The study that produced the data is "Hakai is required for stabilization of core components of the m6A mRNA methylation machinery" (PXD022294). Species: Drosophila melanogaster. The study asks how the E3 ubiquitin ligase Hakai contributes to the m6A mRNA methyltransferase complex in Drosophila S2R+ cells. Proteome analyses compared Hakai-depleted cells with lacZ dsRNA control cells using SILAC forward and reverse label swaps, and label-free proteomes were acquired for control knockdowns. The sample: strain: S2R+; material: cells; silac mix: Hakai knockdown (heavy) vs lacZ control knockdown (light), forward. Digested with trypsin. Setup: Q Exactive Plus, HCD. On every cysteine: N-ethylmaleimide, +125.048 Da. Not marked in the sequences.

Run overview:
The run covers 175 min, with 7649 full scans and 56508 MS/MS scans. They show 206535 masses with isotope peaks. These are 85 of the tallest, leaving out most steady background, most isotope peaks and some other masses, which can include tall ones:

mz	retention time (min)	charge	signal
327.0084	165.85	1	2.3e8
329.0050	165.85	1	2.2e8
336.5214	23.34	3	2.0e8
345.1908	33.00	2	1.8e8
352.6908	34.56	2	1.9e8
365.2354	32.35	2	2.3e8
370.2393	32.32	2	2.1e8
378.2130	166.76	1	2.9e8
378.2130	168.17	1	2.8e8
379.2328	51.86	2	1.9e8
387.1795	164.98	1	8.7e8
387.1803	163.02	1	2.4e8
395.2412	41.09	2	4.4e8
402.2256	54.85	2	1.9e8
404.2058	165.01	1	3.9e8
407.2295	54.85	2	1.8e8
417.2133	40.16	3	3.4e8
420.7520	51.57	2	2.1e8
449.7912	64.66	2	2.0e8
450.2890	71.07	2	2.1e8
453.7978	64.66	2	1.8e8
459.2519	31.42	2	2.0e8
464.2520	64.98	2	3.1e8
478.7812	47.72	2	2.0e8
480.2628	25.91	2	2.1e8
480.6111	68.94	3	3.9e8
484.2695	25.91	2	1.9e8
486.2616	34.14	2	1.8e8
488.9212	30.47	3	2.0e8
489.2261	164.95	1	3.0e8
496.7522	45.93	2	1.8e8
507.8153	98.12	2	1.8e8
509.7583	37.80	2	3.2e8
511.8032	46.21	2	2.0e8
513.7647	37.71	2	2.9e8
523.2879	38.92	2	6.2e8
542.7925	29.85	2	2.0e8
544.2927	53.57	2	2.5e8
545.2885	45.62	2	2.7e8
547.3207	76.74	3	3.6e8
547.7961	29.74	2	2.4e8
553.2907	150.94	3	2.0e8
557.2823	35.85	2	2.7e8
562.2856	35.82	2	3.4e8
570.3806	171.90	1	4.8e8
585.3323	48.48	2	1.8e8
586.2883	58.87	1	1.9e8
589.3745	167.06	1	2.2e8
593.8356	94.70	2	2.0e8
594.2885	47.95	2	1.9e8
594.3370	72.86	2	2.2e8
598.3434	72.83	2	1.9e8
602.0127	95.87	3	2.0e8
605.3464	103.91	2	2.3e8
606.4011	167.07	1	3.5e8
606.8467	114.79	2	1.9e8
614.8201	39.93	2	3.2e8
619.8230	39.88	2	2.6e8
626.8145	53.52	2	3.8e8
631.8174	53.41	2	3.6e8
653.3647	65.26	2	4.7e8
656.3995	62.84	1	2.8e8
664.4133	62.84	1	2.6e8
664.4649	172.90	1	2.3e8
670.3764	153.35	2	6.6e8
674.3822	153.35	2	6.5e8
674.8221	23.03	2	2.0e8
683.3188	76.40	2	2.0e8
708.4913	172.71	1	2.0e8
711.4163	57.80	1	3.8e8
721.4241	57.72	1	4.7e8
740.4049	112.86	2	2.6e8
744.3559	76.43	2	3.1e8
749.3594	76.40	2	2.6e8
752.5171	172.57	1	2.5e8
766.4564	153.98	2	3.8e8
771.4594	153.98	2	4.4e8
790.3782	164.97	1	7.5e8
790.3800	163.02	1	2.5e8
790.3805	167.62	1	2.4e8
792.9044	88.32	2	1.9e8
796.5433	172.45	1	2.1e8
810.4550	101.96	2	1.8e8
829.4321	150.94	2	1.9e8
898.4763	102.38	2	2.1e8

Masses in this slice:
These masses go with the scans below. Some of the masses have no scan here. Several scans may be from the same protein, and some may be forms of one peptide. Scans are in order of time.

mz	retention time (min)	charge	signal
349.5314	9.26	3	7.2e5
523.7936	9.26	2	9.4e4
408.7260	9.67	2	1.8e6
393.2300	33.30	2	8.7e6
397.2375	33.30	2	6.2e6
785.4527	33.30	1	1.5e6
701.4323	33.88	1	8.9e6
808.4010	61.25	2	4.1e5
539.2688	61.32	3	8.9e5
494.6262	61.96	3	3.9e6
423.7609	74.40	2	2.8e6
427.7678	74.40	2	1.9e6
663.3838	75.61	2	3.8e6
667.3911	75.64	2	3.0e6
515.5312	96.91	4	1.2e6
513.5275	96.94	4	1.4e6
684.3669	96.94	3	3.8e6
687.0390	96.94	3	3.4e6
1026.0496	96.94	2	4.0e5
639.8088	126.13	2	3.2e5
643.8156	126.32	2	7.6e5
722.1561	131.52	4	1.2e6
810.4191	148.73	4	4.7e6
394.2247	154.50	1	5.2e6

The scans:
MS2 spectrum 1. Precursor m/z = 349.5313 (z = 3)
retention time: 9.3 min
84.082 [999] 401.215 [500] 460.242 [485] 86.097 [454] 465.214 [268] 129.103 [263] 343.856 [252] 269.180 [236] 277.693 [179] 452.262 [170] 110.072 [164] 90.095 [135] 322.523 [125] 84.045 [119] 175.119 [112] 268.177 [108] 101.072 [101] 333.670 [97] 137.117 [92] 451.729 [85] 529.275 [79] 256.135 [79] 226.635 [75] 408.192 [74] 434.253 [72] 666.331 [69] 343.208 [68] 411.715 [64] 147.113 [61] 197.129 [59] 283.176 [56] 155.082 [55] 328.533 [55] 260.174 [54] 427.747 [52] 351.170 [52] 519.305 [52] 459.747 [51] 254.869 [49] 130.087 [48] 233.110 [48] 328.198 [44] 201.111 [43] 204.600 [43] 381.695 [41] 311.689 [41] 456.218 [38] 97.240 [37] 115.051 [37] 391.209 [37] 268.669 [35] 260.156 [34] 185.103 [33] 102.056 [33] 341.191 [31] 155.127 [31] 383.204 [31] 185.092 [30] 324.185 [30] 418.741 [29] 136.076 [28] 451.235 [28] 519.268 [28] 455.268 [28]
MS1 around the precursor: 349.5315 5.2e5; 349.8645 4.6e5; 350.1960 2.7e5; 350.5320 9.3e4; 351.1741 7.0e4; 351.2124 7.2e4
Interpreted peaks: 147.113: y1 +K, 351.170: y3 +GM[Oxidation], 408.192: y4 +G, 204.600: y4++, 465.214: y5 +G, 233.110: y5++, 381.695: y8++ +PSL, 459.747: y9++ +R, 129.103: y1-H2O, 130.087: y1-NH3, 401.215: y5-CH4SO, 201.111: y5-CH4SO++, 427.747: y9-CH4SO++, 451.235: y9-NH3++, 268.177: b2-NH3, 452.262: b4-NH3, 226.635: b4-NH3++, 283.176: b5-NH3++, 311.689: b6-NH3++, 328.198: p-CH4SO+++, 343.856: p-NH3+++, 341.191: internal RPS, 84.082: imm. K-NH3, 86.097: imm. L/I, 328.533: p-CH4SO+++ M+1
Rank 1: KRPSLGGGM[Oxidation]K [very high, 99%]

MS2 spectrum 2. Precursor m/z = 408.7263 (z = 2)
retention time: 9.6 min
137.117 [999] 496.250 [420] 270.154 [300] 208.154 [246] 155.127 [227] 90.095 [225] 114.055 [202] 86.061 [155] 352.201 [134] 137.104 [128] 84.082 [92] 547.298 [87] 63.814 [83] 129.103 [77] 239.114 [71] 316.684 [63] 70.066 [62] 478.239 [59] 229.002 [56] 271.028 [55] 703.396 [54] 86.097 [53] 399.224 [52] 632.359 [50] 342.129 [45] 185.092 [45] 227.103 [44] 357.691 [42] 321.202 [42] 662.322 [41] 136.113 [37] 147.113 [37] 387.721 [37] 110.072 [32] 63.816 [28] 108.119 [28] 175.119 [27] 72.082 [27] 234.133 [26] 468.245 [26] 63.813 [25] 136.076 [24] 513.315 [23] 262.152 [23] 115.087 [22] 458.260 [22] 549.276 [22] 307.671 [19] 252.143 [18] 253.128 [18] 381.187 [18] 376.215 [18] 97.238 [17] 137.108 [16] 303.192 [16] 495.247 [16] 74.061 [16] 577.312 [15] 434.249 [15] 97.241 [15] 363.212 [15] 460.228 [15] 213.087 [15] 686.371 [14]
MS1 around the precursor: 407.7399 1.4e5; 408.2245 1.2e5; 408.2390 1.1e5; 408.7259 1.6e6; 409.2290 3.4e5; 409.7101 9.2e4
Interpreted peaks: 155.127: y1 +K[Label:13C(6)15N(2)], 270.154: y2 +D, 496.250: y4 +PE, 321.202: b3 +K[Label:13C(6)15N(2)]SP, 547.298: b5 +PE, 662.322: b6 +D, 137.117: y1-H2O, 252.143: y2-H2O, 253.128: y2-NH3, 381.187: y3-H2O, 478.239: y4-H2O, 303.192: b3-H2O, 342.129: internal PED, 70.066: imm. P
Rank 1: K[Label:13C(6)15N(2)]SPPEDK[Label:13C(6)15N(2)] [low, 45%] or K[Label:13C(6)15N(2)]SPEPDK[Label:13C(6)15N(2)] [very low, 30%]
These differ by one swap of neighbours.

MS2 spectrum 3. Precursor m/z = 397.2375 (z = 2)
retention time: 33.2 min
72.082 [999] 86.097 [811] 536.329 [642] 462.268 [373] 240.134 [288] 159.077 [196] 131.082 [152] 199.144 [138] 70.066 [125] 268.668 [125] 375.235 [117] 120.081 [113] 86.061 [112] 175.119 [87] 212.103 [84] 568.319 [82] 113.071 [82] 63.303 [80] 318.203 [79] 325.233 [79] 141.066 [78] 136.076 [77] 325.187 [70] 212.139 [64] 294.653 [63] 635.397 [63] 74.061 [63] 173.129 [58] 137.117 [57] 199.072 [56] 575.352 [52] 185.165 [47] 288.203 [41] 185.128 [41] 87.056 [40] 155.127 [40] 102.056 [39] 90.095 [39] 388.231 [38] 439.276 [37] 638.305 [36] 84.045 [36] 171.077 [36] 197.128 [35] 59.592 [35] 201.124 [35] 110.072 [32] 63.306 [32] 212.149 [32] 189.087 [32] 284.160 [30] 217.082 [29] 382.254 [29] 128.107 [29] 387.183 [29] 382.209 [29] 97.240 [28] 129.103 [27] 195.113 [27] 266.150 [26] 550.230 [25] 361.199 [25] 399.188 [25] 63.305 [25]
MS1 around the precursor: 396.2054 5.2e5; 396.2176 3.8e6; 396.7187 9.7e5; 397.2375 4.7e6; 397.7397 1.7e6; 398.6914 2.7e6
Interpreted peaks: 155.127: y1 +K[Label:13C(6)15N(2)], 212.149: y2 +G, 325.233: y3 +L, 439.276: y4 +N, 536.329: y5 +P, 268.668: y5++, 635.397: y6 +V, 318.203: y6++, 159.077: b2 +GT, 137.117: y1-H2O, 141.066: b2-H2O, 240.134: b3-H2O, 131.082: a2, 388.231: p-H2O++, 173.129: internal TV-CO, 197.128: internal VP, 201.124: internal TV, 212.103: internal PN, 325.187: internal PNL, 382.209: internal PNLG, 70.066: imm. P, 72.082: imm. V, 74.061: imm. T, 86.097: imm. L/I, 87.056: imm. N
Rank 1: GTVPNLGK[Label:13C(6)15N(2)] [very high, 99%]

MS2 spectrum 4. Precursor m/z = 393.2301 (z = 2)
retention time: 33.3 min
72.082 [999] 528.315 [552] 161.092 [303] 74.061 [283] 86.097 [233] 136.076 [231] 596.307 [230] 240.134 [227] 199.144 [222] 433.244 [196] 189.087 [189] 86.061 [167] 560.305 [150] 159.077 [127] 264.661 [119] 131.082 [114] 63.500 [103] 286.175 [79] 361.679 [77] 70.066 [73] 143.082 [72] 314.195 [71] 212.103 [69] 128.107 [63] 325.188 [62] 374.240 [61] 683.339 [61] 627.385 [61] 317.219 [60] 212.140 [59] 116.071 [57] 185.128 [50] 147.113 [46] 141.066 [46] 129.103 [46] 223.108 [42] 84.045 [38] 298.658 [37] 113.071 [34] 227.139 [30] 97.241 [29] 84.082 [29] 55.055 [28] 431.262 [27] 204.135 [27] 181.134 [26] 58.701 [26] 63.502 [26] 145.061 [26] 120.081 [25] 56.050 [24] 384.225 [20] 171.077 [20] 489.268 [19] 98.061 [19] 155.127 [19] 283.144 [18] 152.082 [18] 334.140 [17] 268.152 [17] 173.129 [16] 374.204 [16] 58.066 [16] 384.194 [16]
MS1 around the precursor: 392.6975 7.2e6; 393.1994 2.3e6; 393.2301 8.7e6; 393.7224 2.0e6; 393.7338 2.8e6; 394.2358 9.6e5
Against scan 3, this peptide measures about 8.01 Da lighter. Shared peaks include scan 3's b2. Moved by the same mass: scan 3's y1 to 147.113, y2 to 204.135, y3 to 317.219, y4 to 431.262, y5 to 528.315.
Interpreted peaks: 147.113: y1 +K, 204.135: y2 +G, 317.219: y3 +L, 431.262: y4 +N, 528.315: y5 +P, 264.661: y5++, 627.385: y6 +V, 314.195: y6++, 159.077: b2 +GT, 129.103: y1-H2O, 141.066: b2-H2O, 240.134: b3-H2O, 131.082: a2, 384.225: p-H2O++, 212.103: internal PN, 325.188: internal PNL, 70.066: imm. P, 72.082: imm. V, 74.061: imm. T, 84.082: imm. K-NH3, 86.097: imm. L/I
Rank 1: GTVPNLGK [very high, 99%]

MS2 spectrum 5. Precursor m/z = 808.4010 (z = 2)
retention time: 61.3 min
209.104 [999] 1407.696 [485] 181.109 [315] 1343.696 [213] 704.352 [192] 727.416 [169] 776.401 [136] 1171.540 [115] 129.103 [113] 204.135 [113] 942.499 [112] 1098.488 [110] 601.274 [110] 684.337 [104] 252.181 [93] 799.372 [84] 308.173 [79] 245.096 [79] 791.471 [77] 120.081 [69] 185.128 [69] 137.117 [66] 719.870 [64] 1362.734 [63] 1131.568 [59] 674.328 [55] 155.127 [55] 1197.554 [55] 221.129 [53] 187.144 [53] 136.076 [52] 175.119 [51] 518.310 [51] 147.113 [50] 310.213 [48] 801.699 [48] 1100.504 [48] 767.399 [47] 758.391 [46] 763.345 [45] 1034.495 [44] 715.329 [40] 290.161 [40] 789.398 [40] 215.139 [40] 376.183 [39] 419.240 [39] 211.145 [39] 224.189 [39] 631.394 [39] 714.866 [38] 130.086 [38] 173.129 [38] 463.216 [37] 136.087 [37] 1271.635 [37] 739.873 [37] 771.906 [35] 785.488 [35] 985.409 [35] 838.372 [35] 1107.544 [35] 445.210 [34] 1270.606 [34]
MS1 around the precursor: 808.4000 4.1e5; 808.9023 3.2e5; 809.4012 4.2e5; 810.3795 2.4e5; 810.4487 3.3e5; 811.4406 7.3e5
Interpreted peaks: 147.113: y1 +K, 204.135: y2 +G, 376.183: y4 +GD, 463.216: y5 +S, 838.372: y8 +NNF, 985.409: y9 +M[Oxidation], 1098.488: y10 +I, 1197.554: y11 +V, 1407.696: y13 +PL, 704.352: y13++, 739.873: y14++ +A, 209.104: b2 +HA, 419.240: b4 +PL, 518.310: b5 +V, 631.394: b6 +I, 129.103: y1-H2O, 130.086: y1-NH3, 1034.495: y10-CH4SO, 1343.696: y13-CH4SO, 181.109: a2, 776.401: p-CH4SO++, 211.145: internal PL, 310.213: internal PLV, 120.081: imm. F
Rank 1: HAPLVIM[Oxidation]NNFSGDGK [very high, 99%]

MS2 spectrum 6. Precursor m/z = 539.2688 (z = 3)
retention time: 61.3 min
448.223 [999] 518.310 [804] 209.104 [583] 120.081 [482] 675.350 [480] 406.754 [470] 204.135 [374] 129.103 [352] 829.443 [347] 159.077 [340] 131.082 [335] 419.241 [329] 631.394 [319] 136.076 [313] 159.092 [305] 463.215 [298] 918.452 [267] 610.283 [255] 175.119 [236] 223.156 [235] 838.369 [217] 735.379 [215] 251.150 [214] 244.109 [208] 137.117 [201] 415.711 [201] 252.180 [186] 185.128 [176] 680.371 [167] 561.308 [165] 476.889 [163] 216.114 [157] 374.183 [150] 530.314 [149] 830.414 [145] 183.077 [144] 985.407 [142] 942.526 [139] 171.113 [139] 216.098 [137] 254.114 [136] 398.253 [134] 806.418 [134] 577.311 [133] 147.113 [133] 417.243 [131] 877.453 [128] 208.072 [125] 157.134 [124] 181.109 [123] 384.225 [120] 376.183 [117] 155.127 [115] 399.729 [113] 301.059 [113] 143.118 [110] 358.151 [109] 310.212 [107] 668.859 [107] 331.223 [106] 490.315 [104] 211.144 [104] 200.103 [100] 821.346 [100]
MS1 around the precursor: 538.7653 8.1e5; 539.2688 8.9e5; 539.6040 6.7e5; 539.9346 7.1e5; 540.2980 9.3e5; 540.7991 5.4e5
The same neutral mass as scan 5, in a different charge state and at about the same time. Shared peaks include scan 5's b5, b6, y1, y2, y4, y5, y8 and y9.
Interpreted peaks: 147.113: y1 +K, 204.135: y2 +G, 376.183: y4 +GD, 463.215: y5 +S, 610.283: y6 +F, 838.369: y8 +NN, 985.407: y9 +M[Oxidation], 209.104: b2 +HA, 419.241: b4 +PL, 518.310: b5 +V, 631.394: b6 +I, 129.103: y1-H2O, 821.346: y8-NH3, 181.109: a2, 490.315: a5, 310.212: internal PLV, 120.081: imm. F
Rank 1: HAPLVIM[Oxidation]NNFSGDGK [very high, 99%]

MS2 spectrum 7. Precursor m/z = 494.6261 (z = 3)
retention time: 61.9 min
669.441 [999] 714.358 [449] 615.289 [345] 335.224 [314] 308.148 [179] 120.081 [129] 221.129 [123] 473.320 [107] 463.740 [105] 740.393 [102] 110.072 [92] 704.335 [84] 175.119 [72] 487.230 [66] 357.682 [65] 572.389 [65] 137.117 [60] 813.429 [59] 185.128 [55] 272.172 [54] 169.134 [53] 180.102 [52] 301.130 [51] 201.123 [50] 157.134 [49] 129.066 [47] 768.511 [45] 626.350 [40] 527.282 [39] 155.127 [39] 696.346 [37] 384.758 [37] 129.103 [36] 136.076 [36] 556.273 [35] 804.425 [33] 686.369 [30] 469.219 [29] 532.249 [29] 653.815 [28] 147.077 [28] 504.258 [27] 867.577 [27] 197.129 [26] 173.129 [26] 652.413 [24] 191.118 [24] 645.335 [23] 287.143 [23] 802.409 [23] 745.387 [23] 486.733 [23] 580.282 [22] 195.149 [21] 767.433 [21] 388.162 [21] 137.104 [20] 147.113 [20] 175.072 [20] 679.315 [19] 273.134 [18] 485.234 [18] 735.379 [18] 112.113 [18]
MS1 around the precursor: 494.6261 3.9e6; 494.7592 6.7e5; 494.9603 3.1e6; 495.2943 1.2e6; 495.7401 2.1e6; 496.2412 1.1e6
Interpreted peaks: 175.119: y1 +R, 473.320: y4 +GLK, 572.389: y5 +V, 669.441: y6 +P, 335.224: y6++, 768.511: y7 +V, 384.758: y7++, 867.577: y8 +V, 301.130: b2 +HY, 388.162: b3 +S, 487.230: b4 +V, 615.289: b5 +Q, 308.148: b5++, 714.358: b6 +V, 357.682: b6++, 813.429: b7 +V, 652.413: y6-NH3, 469.219: b4-H2O, 696.346: b6-H2O, 273.134: a2, 169.134: internal VP-CO, 197.129: internal VP, 110.072: imm. H, 136.076: imm. Y
Rank 1: HYSVQVVPVGLKR [very high, 99%]

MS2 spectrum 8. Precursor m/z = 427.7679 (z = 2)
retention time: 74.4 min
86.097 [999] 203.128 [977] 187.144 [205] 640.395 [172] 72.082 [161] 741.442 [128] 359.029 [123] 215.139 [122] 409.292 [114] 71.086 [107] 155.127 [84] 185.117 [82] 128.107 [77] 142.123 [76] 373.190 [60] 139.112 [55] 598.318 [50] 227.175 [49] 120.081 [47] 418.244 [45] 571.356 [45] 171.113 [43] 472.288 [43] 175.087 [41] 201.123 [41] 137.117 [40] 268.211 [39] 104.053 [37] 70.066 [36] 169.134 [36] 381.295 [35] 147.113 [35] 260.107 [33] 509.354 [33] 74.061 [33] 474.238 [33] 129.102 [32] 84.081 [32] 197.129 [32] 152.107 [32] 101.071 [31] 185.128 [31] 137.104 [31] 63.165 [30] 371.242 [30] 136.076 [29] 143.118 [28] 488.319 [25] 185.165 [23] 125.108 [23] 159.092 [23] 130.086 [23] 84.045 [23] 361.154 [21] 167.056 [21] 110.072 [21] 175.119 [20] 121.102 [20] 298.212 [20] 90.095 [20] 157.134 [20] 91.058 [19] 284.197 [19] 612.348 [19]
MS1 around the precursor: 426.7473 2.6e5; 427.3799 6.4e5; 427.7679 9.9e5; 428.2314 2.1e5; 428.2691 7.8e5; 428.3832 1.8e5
Interpreted peaks: 155.127: y1 +K[Label:13C(6)15N(2)], 268.211: y2 +I, 381.295: y3 +L, 509.354: y4 +Q, 640.395: y5 +M, 741.442: y6 +T, 215.139: b2 +LT, 474.238: b4 +MQ, 137.117: y1-H2O, 197.129: b2-H2O, 187.144: a2, 361.154: internal TMQ, 373.190: internal MQL, 74.061: imm. T, 84.045: imm. Q-NH3, 86.097: imm. L/I, 101.071: imm. Q, 104.053: imm. M
Rank 1: LTMQLIK[Label:13C(6)15N(2)] [very high, 99%]

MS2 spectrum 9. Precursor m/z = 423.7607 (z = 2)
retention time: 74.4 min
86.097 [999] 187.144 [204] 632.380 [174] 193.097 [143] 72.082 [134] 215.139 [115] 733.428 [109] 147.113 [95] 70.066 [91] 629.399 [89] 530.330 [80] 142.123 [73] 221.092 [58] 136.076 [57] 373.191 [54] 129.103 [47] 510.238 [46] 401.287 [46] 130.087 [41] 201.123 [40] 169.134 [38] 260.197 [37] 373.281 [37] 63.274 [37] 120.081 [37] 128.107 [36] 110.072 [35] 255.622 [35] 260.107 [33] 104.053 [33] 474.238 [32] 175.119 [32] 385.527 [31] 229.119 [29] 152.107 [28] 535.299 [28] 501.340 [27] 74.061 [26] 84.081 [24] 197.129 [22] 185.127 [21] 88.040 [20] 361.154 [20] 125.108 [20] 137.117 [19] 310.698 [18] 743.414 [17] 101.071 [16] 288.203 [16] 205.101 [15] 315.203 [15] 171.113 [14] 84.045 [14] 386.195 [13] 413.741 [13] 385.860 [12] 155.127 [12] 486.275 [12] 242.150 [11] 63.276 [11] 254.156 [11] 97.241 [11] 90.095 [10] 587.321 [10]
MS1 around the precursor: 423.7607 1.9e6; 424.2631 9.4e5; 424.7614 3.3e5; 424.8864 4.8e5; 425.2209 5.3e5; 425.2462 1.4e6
Relative to scan 8, the neutral mass is about 8.01 Da lighter. The peaks in common include that scan's b2 and b4. Moved by the same mass: that scan's y1 to 147.113, y2 to 260.197, y3 to 373.281, y4 to 501.340, y5 to 632.380.
Interpreted peaks: 147.113: y1 +K, 260.197: y2 +I, 373.281: y3 +L, 501.340: y4 +Q, 632.380: y5 +M, 733.428: y6 +T, 215.139: b2 +LT, 474.238: b4 +MQ, 587.321: b5 +L, 129.103: y1-H2O, 130.087: y1-NH3, 197.129: b2-H2O, 187.144: a2, 242.150: internal QL, 260.107: internal MQ, 361.154: internal TMQ, 373.191: internal MQL, 486.275: internal MQLI, 74.061: imm. T, 84.045: imm. Q-NH3, 84.081: imm. K-NH3, 86.097: imm. L/I, 101.071: imm. Q, 104.053: imm. M
Rank 1: LTMQLIK [very high, 99%]

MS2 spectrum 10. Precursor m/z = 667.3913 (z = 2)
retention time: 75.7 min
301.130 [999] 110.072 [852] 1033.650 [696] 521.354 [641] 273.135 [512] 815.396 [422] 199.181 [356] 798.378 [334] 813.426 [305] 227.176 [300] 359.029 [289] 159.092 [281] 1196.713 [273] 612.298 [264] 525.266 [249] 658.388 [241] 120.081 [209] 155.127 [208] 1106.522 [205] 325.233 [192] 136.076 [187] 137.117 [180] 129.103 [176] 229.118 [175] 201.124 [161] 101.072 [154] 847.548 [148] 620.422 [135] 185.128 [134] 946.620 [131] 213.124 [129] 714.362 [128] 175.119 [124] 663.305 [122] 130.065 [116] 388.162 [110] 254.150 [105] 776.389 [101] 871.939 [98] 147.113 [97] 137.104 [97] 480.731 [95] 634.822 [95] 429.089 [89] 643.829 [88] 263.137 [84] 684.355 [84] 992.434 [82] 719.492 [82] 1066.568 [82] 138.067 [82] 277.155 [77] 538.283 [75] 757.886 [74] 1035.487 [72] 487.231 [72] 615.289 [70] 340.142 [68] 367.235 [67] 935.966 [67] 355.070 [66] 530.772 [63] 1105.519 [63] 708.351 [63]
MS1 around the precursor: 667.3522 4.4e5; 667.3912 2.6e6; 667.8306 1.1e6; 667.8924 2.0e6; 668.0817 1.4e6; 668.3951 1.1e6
Compared with scan 7, this peptide measures about 148.09 Da lighter. The peaks in common include that scan's b2, b3, b4, b5, b6 and b7. Moved by the same mass: scan 7's y4 to 325.233 (y3 here), y6 to 521.354 (y5 here), y7 to 620.422 (y6 here), y8 to 719.492 (y7 here).
Interpreted peaks: 155.127: y1 +K[Label:13C(6)15N(2)], 325.233: y3 +GL, 521.354: y5 +PV, 620.422: y6 +V, 719.492: y7 +V, 847.548: y8 +Q, 946.620: y9 +V, 1033.650: y10 +S, 1196.713: y11 +Y, 301.130: b2 +HY, 388.162: b3 +S, 487.231: b4 +V, 615.289: b5 +Q, 714.362: b6 +V, 813.426: b7 +V, 1066.568: b10 +PVG, 137.117: y1-H2O, 273.135: a2, 658.388: p-H2O++, 254.150: internal PVG, 367.235: internal PVGL, 101.072: imm. Q, 110.072: imm. H, 136.076: imm. Y
Rank 1: HYSVQVVPVGLK[Label:13C(6)15N(2)] [very high, 99%]

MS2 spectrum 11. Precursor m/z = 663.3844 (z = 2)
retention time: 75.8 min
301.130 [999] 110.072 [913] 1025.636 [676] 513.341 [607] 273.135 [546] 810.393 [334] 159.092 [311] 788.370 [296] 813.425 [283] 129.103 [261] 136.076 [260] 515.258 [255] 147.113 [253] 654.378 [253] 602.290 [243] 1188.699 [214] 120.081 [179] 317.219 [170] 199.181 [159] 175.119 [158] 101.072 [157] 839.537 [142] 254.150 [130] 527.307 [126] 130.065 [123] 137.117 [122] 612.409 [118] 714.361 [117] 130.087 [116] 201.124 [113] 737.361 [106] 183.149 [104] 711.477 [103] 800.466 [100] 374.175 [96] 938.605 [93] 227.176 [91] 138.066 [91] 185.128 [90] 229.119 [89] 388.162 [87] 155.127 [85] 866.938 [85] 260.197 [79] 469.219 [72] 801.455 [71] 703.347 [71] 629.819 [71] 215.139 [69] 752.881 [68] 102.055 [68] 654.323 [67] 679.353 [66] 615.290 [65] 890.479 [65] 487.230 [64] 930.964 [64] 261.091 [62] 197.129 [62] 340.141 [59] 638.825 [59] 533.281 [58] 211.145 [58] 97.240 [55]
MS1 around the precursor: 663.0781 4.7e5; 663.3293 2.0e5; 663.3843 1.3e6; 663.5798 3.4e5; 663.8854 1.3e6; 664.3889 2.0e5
Compared with scan 10, this peptide measures about 8.01 Da lighter. The peaks in common include scan 10's b2, b3, b4, b5, b6 and b7. Shifted by that mass: that scan's y1 to 147.113, y3 to 317.219, y5 to 513.341, y6 to 612.409, y7 to 711.477.
Interpreted peaks: 147.113: y1 +K, 260.197: y2 +L, 317.219: y3 +G, 513.341: y5 +PV, 612.409: y6 +V, 711.477: y7 +V, 839.537: y8 +Q, 938.605: y9 +V, 1025.636: y10 +S, 1188.699: y11 +Y, 301.130: b2 +HY, 388.162: b3 +S, 487.230: b4 +V, 615.290: b5 +Q, 714.361: b6 +V, 813.425: b7 +V, 129.103: y1-H2O, 130.087: y1-NH3, 469.219: b4-H2O, 273.135: a2, 654.378: p-H2O++, 197.129: internal VP, 254.150: internal PVG, 101.072: imm. Q, 110.072: imm. H, 136.076: imm. Y
Rank 1: HYSVQVVPVGLK [very high, 99%]

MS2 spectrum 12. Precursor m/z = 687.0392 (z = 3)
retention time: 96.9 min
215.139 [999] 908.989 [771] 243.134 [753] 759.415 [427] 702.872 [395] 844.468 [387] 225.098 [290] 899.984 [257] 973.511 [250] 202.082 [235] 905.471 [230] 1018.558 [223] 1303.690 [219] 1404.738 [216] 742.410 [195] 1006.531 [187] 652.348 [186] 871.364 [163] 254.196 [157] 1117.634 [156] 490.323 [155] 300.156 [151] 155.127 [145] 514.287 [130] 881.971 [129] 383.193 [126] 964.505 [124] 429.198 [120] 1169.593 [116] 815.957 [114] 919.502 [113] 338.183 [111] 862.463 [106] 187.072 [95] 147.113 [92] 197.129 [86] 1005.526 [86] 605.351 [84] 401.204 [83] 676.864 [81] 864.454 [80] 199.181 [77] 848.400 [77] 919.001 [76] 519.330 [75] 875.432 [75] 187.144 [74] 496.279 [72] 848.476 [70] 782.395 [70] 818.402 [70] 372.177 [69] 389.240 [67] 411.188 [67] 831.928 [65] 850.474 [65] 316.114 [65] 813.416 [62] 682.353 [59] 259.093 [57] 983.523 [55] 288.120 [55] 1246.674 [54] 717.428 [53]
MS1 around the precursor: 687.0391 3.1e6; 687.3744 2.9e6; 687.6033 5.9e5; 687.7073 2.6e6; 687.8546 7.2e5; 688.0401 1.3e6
Interpreted peaks: 155.127: y1 +K[Label:13C(6)15N(2)], 254.196: y2 +V, 490.323: y4 +HV, 605.351: y5 +D, 742.410: y6 +H, 905.471: y7 +Y, 1018.558: y8 +L, 1117.634: y9 +V, 1246.674: y10 +E, 1303.690: y11 +G, 652.348: y11++, 1404.738: y12 +T, 702.872: y12++, 759.415: y13++ +L, 815.957: y14++ +L, 844.468: y15++ +G, 908.989: y16++ +E, 973.511: y17++ +E, 243.134: b2 +IE, 372.177: b3 +E, 429.198: b4 +G, 899.984: y16-H2O++, 964.505: y17-H2O++, 411.188: b4-H2O, 215.139: a2, 401.204: a4, 187.072: internal EG, 259.093: internal EE, 288.120: internal TGE, 300.156: internal EGL, 316.114: internal EEG
Rank 1: IEEGLLTGEVLYHDHVVK[Label:13C(6)15N(2)] [very high, 99%]

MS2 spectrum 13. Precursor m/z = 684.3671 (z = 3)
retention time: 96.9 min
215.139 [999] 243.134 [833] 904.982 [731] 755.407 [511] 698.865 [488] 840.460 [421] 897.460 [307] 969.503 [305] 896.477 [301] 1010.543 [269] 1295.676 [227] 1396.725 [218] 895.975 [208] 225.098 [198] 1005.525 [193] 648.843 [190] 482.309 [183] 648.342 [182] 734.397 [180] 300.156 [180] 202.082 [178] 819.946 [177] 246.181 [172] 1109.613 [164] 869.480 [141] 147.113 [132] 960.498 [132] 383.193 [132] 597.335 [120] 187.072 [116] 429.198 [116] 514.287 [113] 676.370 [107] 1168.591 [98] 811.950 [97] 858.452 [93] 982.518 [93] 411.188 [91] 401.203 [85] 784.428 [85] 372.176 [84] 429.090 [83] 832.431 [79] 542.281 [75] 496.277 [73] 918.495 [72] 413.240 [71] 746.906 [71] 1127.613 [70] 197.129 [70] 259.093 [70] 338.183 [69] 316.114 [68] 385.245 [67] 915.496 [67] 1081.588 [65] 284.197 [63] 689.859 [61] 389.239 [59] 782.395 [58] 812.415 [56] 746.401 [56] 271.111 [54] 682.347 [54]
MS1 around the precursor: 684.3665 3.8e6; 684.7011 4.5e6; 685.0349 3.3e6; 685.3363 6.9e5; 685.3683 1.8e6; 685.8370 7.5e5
Relative to scan 12, the neutral mass is about 8.02 Da lighter. Shared peaks include that scan's b2, b3 and b4. Shifted by that mass: scan 12's y1 to 147.113, y2 to 246.181, y4 to 482.309, y5 to 597.335, y6 to 734.397.
Interpreted peaks: 147.113: y1 +K, 246.181: y2 +V, 482.309: y4 +HV, 597.335: y5 +D, 734.397: y6 +H, 897.460: y7 +Y, 1010.543: y8 +L, 1109.613: y9 +V, 1295.676: y11 +GE, 648.342: y11++, 1396.725: y12 +T, 698.865: y12++, 755.407: y13++ +L, 811.950: y14++ +L, 840.460: y15++ +G, 904.982: y16++ +E, 969.503: y17++ +E, 243.134: b2 +IE, 372.176: b3 +E, 429.198: b4 +G, 542.281: b5 +L, 689.859: y12-H2O++, 746.401: y13-H2O++, 895.975: y16-H2O++, 960.498: y17-H2O++, 411.188: b4-H2O, 215.139: a2, 401.203: a4, 514.287: a5, 187.072: internal EG, 259.093: internal EE, 284.197: internal GLL, 300.156: internal EGL, 316.114: internal EEG, 385.245: internal GLLT, 413.240: internal EGLL, 648.843: y11++ M+1, 746.906: y13-H2O++ M+1, 896.477: y16-H2O++ M+1
Rank 1: IEEGLLTGEVLYHDHVVK [very high, 99%]

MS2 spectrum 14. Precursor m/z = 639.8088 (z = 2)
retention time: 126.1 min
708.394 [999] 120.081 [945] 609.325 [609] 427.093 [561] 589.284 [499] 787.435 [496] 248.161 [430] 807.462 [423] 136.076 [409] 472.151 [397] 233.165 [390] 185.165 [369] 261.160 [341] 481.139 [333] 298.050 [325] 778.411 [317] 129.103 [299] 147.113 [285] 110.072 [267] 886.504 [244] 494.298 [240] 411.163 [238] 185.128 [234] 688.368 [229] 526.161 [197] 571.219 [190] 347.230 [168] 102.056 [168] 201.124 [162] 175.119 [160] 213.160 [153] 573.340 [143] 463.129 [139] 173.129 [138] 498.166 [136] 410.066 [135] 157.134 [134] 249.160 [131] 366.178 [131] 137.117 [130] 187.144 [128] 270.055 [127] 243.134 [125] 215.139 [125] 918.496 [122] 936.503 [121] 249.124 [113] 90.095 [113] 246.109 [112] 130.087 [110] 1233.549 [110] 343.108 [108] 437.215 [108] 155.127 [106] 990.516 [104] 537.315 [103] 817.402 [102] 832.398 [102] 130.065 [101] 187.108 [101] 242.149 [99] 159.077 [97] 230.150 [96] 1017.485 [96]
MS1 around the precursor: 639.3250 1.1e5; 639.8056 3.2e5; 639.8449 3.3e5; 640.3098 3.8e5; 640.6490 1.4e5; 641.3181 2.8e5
Interpreted peaks: 147.113: y1 +K, 248.161: y2 +T, 347.230: y3 +V, 494.298: y4 +F, 609.325: y5 +D, 708.394: y6 +V, 807.462: y7 +V, 936.503: y8 +E, 343.108: b2 +CN, 472.151: b3 +E, 571.219: b4 +V, 129.103: y1-H2O, 130.087: y1-NH3, 230.150: y2-H2O, 918.496: y8-H2O, 102.056: imm. E, 120.081: imm. F
Rank 1: CNEVVDFVTK [very high, 99%]

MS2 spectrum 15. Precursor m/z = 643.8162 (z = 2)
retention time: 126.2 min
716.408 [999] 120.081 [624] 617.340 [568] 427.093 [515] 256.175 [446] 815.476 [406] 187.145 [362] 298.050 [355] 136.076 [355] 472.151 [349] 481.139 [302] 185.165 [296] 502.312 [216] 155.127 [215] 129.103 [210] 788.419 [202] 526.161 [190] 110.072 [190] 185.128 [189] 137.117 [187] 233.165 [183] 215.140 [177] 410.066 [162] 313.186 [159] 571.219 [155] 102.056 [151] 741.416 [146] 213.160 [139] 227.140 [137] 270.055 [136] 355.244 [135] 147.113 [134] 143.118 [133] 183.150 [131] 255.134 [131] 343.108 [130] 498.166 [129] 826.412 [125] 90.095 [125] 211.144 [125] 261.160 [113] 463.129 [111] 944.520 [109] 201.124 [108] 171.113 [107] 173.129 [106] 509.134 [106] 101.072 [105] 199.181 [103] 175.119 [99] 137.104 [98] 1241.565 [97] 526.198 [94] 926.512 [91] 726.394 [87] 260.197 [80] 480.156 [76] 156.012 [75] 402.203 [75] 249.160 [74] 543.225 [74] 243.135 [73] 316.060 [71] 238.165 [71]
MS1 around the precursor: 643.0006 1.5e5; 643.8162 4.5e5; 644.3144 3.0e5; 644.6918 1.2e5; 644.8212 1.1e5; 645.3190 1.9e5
Relative to scan 14, the neutral mass is about 8.01 Da heavier. The peaks in common include scan 14's b2, b3 and b4. Moved by the same mass: scan 14's y1 to 155.127, y2 to 256.175, y3 to 355.244, y4 to 502.312, y5 to 617.340.
Interpreted peaks: 155.127: y1 +K[Label:13C(6)15N(2)], 256.175: y2 +T, 355.244: y3 +V, 502.312: y4 +F, 617.340: y5 +D, 716.408: y6 +V, 815.476: y7 +V, 944.520: y8 +E, 343.108: b2 +CN, 472.151: b3 +E, 571.219: b4 +V, 137.117: y1-H2O, 238.165: y2-H2O, 926.512: y8-H2O, 543.225: a4, 102.056: imm. E, 120.081: imm. F
Rank 1: CNEVVDFVTK[Label:13C(6)15N(2)] [very high, 99%]

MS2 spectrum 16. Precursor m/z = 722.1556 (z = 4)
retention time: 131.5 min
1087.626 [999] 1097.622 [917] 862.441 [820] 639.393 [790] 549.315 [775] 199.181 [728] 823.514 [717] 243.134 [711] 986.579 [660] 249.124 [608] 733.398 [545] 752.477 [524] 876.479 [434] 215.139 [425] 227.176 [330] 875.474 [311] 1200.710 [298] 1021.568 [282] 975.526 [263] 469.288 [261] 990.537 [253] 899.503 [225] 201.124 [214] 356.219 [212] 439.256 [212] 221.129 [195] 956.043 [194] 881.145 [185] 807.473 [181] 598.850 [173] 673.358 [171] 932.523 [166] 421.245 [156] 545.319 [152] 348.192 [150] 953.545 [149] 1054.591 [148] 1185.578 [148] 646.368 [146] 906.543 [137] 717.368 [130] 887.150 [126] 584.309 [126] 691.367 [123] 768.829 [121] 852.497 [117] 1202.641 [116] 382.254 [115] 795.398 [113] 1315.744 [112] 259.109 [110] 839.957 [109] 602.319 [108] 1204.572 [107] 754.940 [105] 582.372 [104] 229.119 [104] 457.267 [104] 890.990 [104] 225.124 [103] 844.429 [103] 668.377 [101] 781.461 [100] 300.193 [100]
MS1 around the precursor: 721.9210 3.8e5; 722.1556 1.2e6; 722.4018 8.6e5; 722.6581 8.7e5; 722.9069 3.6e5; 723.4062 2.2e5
Interpreted peaks: no assignments
Rank 1: unassigned

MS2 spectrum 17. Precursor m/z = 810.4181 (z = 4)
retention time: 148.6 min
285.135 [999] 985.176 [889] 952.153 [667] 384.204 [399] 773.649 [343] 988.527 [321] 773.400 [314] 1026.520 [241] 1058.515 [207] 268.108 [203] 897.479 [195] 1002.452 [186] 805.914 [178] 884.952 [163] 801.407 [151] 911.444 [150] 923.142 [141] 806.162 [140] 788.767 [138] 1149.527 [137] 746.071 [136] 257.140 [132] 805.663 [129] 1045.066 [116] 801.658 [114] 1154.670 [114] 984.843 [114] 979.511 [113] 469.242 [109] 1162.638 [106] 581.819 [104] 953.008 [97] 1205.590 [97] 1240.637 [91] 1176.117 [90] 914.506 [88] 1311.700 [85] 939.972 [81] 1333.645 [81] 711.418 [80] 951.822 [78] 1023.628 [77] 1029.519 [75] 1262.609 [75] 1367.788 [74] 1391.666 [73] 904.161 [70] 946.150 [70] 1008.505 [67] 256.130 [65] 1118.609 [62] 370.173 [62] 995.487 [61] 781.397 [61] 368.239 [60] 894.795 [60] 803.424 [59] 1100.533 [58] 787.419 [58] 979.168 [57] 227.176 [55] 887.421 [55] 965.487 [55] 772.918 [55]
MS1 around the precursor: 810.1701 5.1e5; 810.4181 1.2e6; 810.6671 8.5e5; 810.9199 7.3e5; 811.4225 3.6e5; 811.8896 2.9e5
Interpreted peaks: no assignments
Rank 1: unassigned

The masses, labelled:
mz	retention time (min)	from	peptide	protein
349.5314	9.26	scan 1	KRPSLGGGM[Oxidation]K	ppan
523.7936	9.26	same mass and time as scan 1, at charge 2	KRPSLGGGM[Oxidation]K	ppan
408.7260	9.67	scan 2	K[Label:13C(6)15N(2)]SPPEDK[Label:13C(6)15N(2)] (only a guess)	-
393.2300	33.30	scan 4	GTVPNLGK	ppan
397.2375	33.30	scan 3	GTVPNLGK[Label:13C(6)15N(2)]	ppan
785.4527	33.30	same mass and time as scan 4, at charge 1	GTVPNLGK	ppan
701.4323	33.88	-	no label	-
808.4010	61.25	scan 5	HAPLVIM[Oxidation]NNFSGDGK	ppan
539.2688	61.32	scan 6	HAPLVIM[Oxidation]NNFSGDGK	ppan
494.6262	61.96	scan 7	HYSVQVVPVGLKR	ppan
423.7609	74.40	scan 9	LTMQLIK	ppan
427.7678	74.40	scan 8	LTMQLIK[Label:13C(6)15N(2)]	ppan
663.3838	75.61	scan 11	HYSVQVVPVGLK	ppan
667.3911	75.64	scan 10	HYSVQVVPVGLK[Label:13C(6)15N(2)]	ppan
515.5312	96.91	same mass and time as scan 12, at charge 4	IEEGLLTGEVLYHDHVVK[Label:13C(6)15N(2)]	ppan
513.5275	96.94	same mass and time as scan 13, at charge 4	IEEGLLTGEVLYHDHVVK	ppan
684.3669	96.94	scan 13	IEEGLLTGEVLYHDHVVK	ppan
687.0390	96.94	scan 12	IEEGLLTGEVLYHDHVVK[Label:13C(6)15N(2)]	ppan
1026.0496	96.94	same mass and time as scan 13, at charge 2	IEEGLLTGEVLYHDHVVK	ppan
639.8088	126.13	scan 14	CNEVVDFVTK	ppan
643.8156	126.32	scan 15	CNEVVDFVTK[Label:13C(6)15N(2)]	ppan
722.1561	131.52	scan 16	no label	-
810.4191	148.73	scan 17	no label	-
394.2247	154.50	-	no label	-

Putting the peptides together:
- Scans 1, 3, 4, 5, 6, 7, 8, 9, 10, 11, 12, 13, 14 and 15: 8 peptides of Protein Peter pan (ppan, Q9VDE5). These scans cover residues 136-150, 195-207, 215-232, 277-301 and 386-395 of its 460 residues.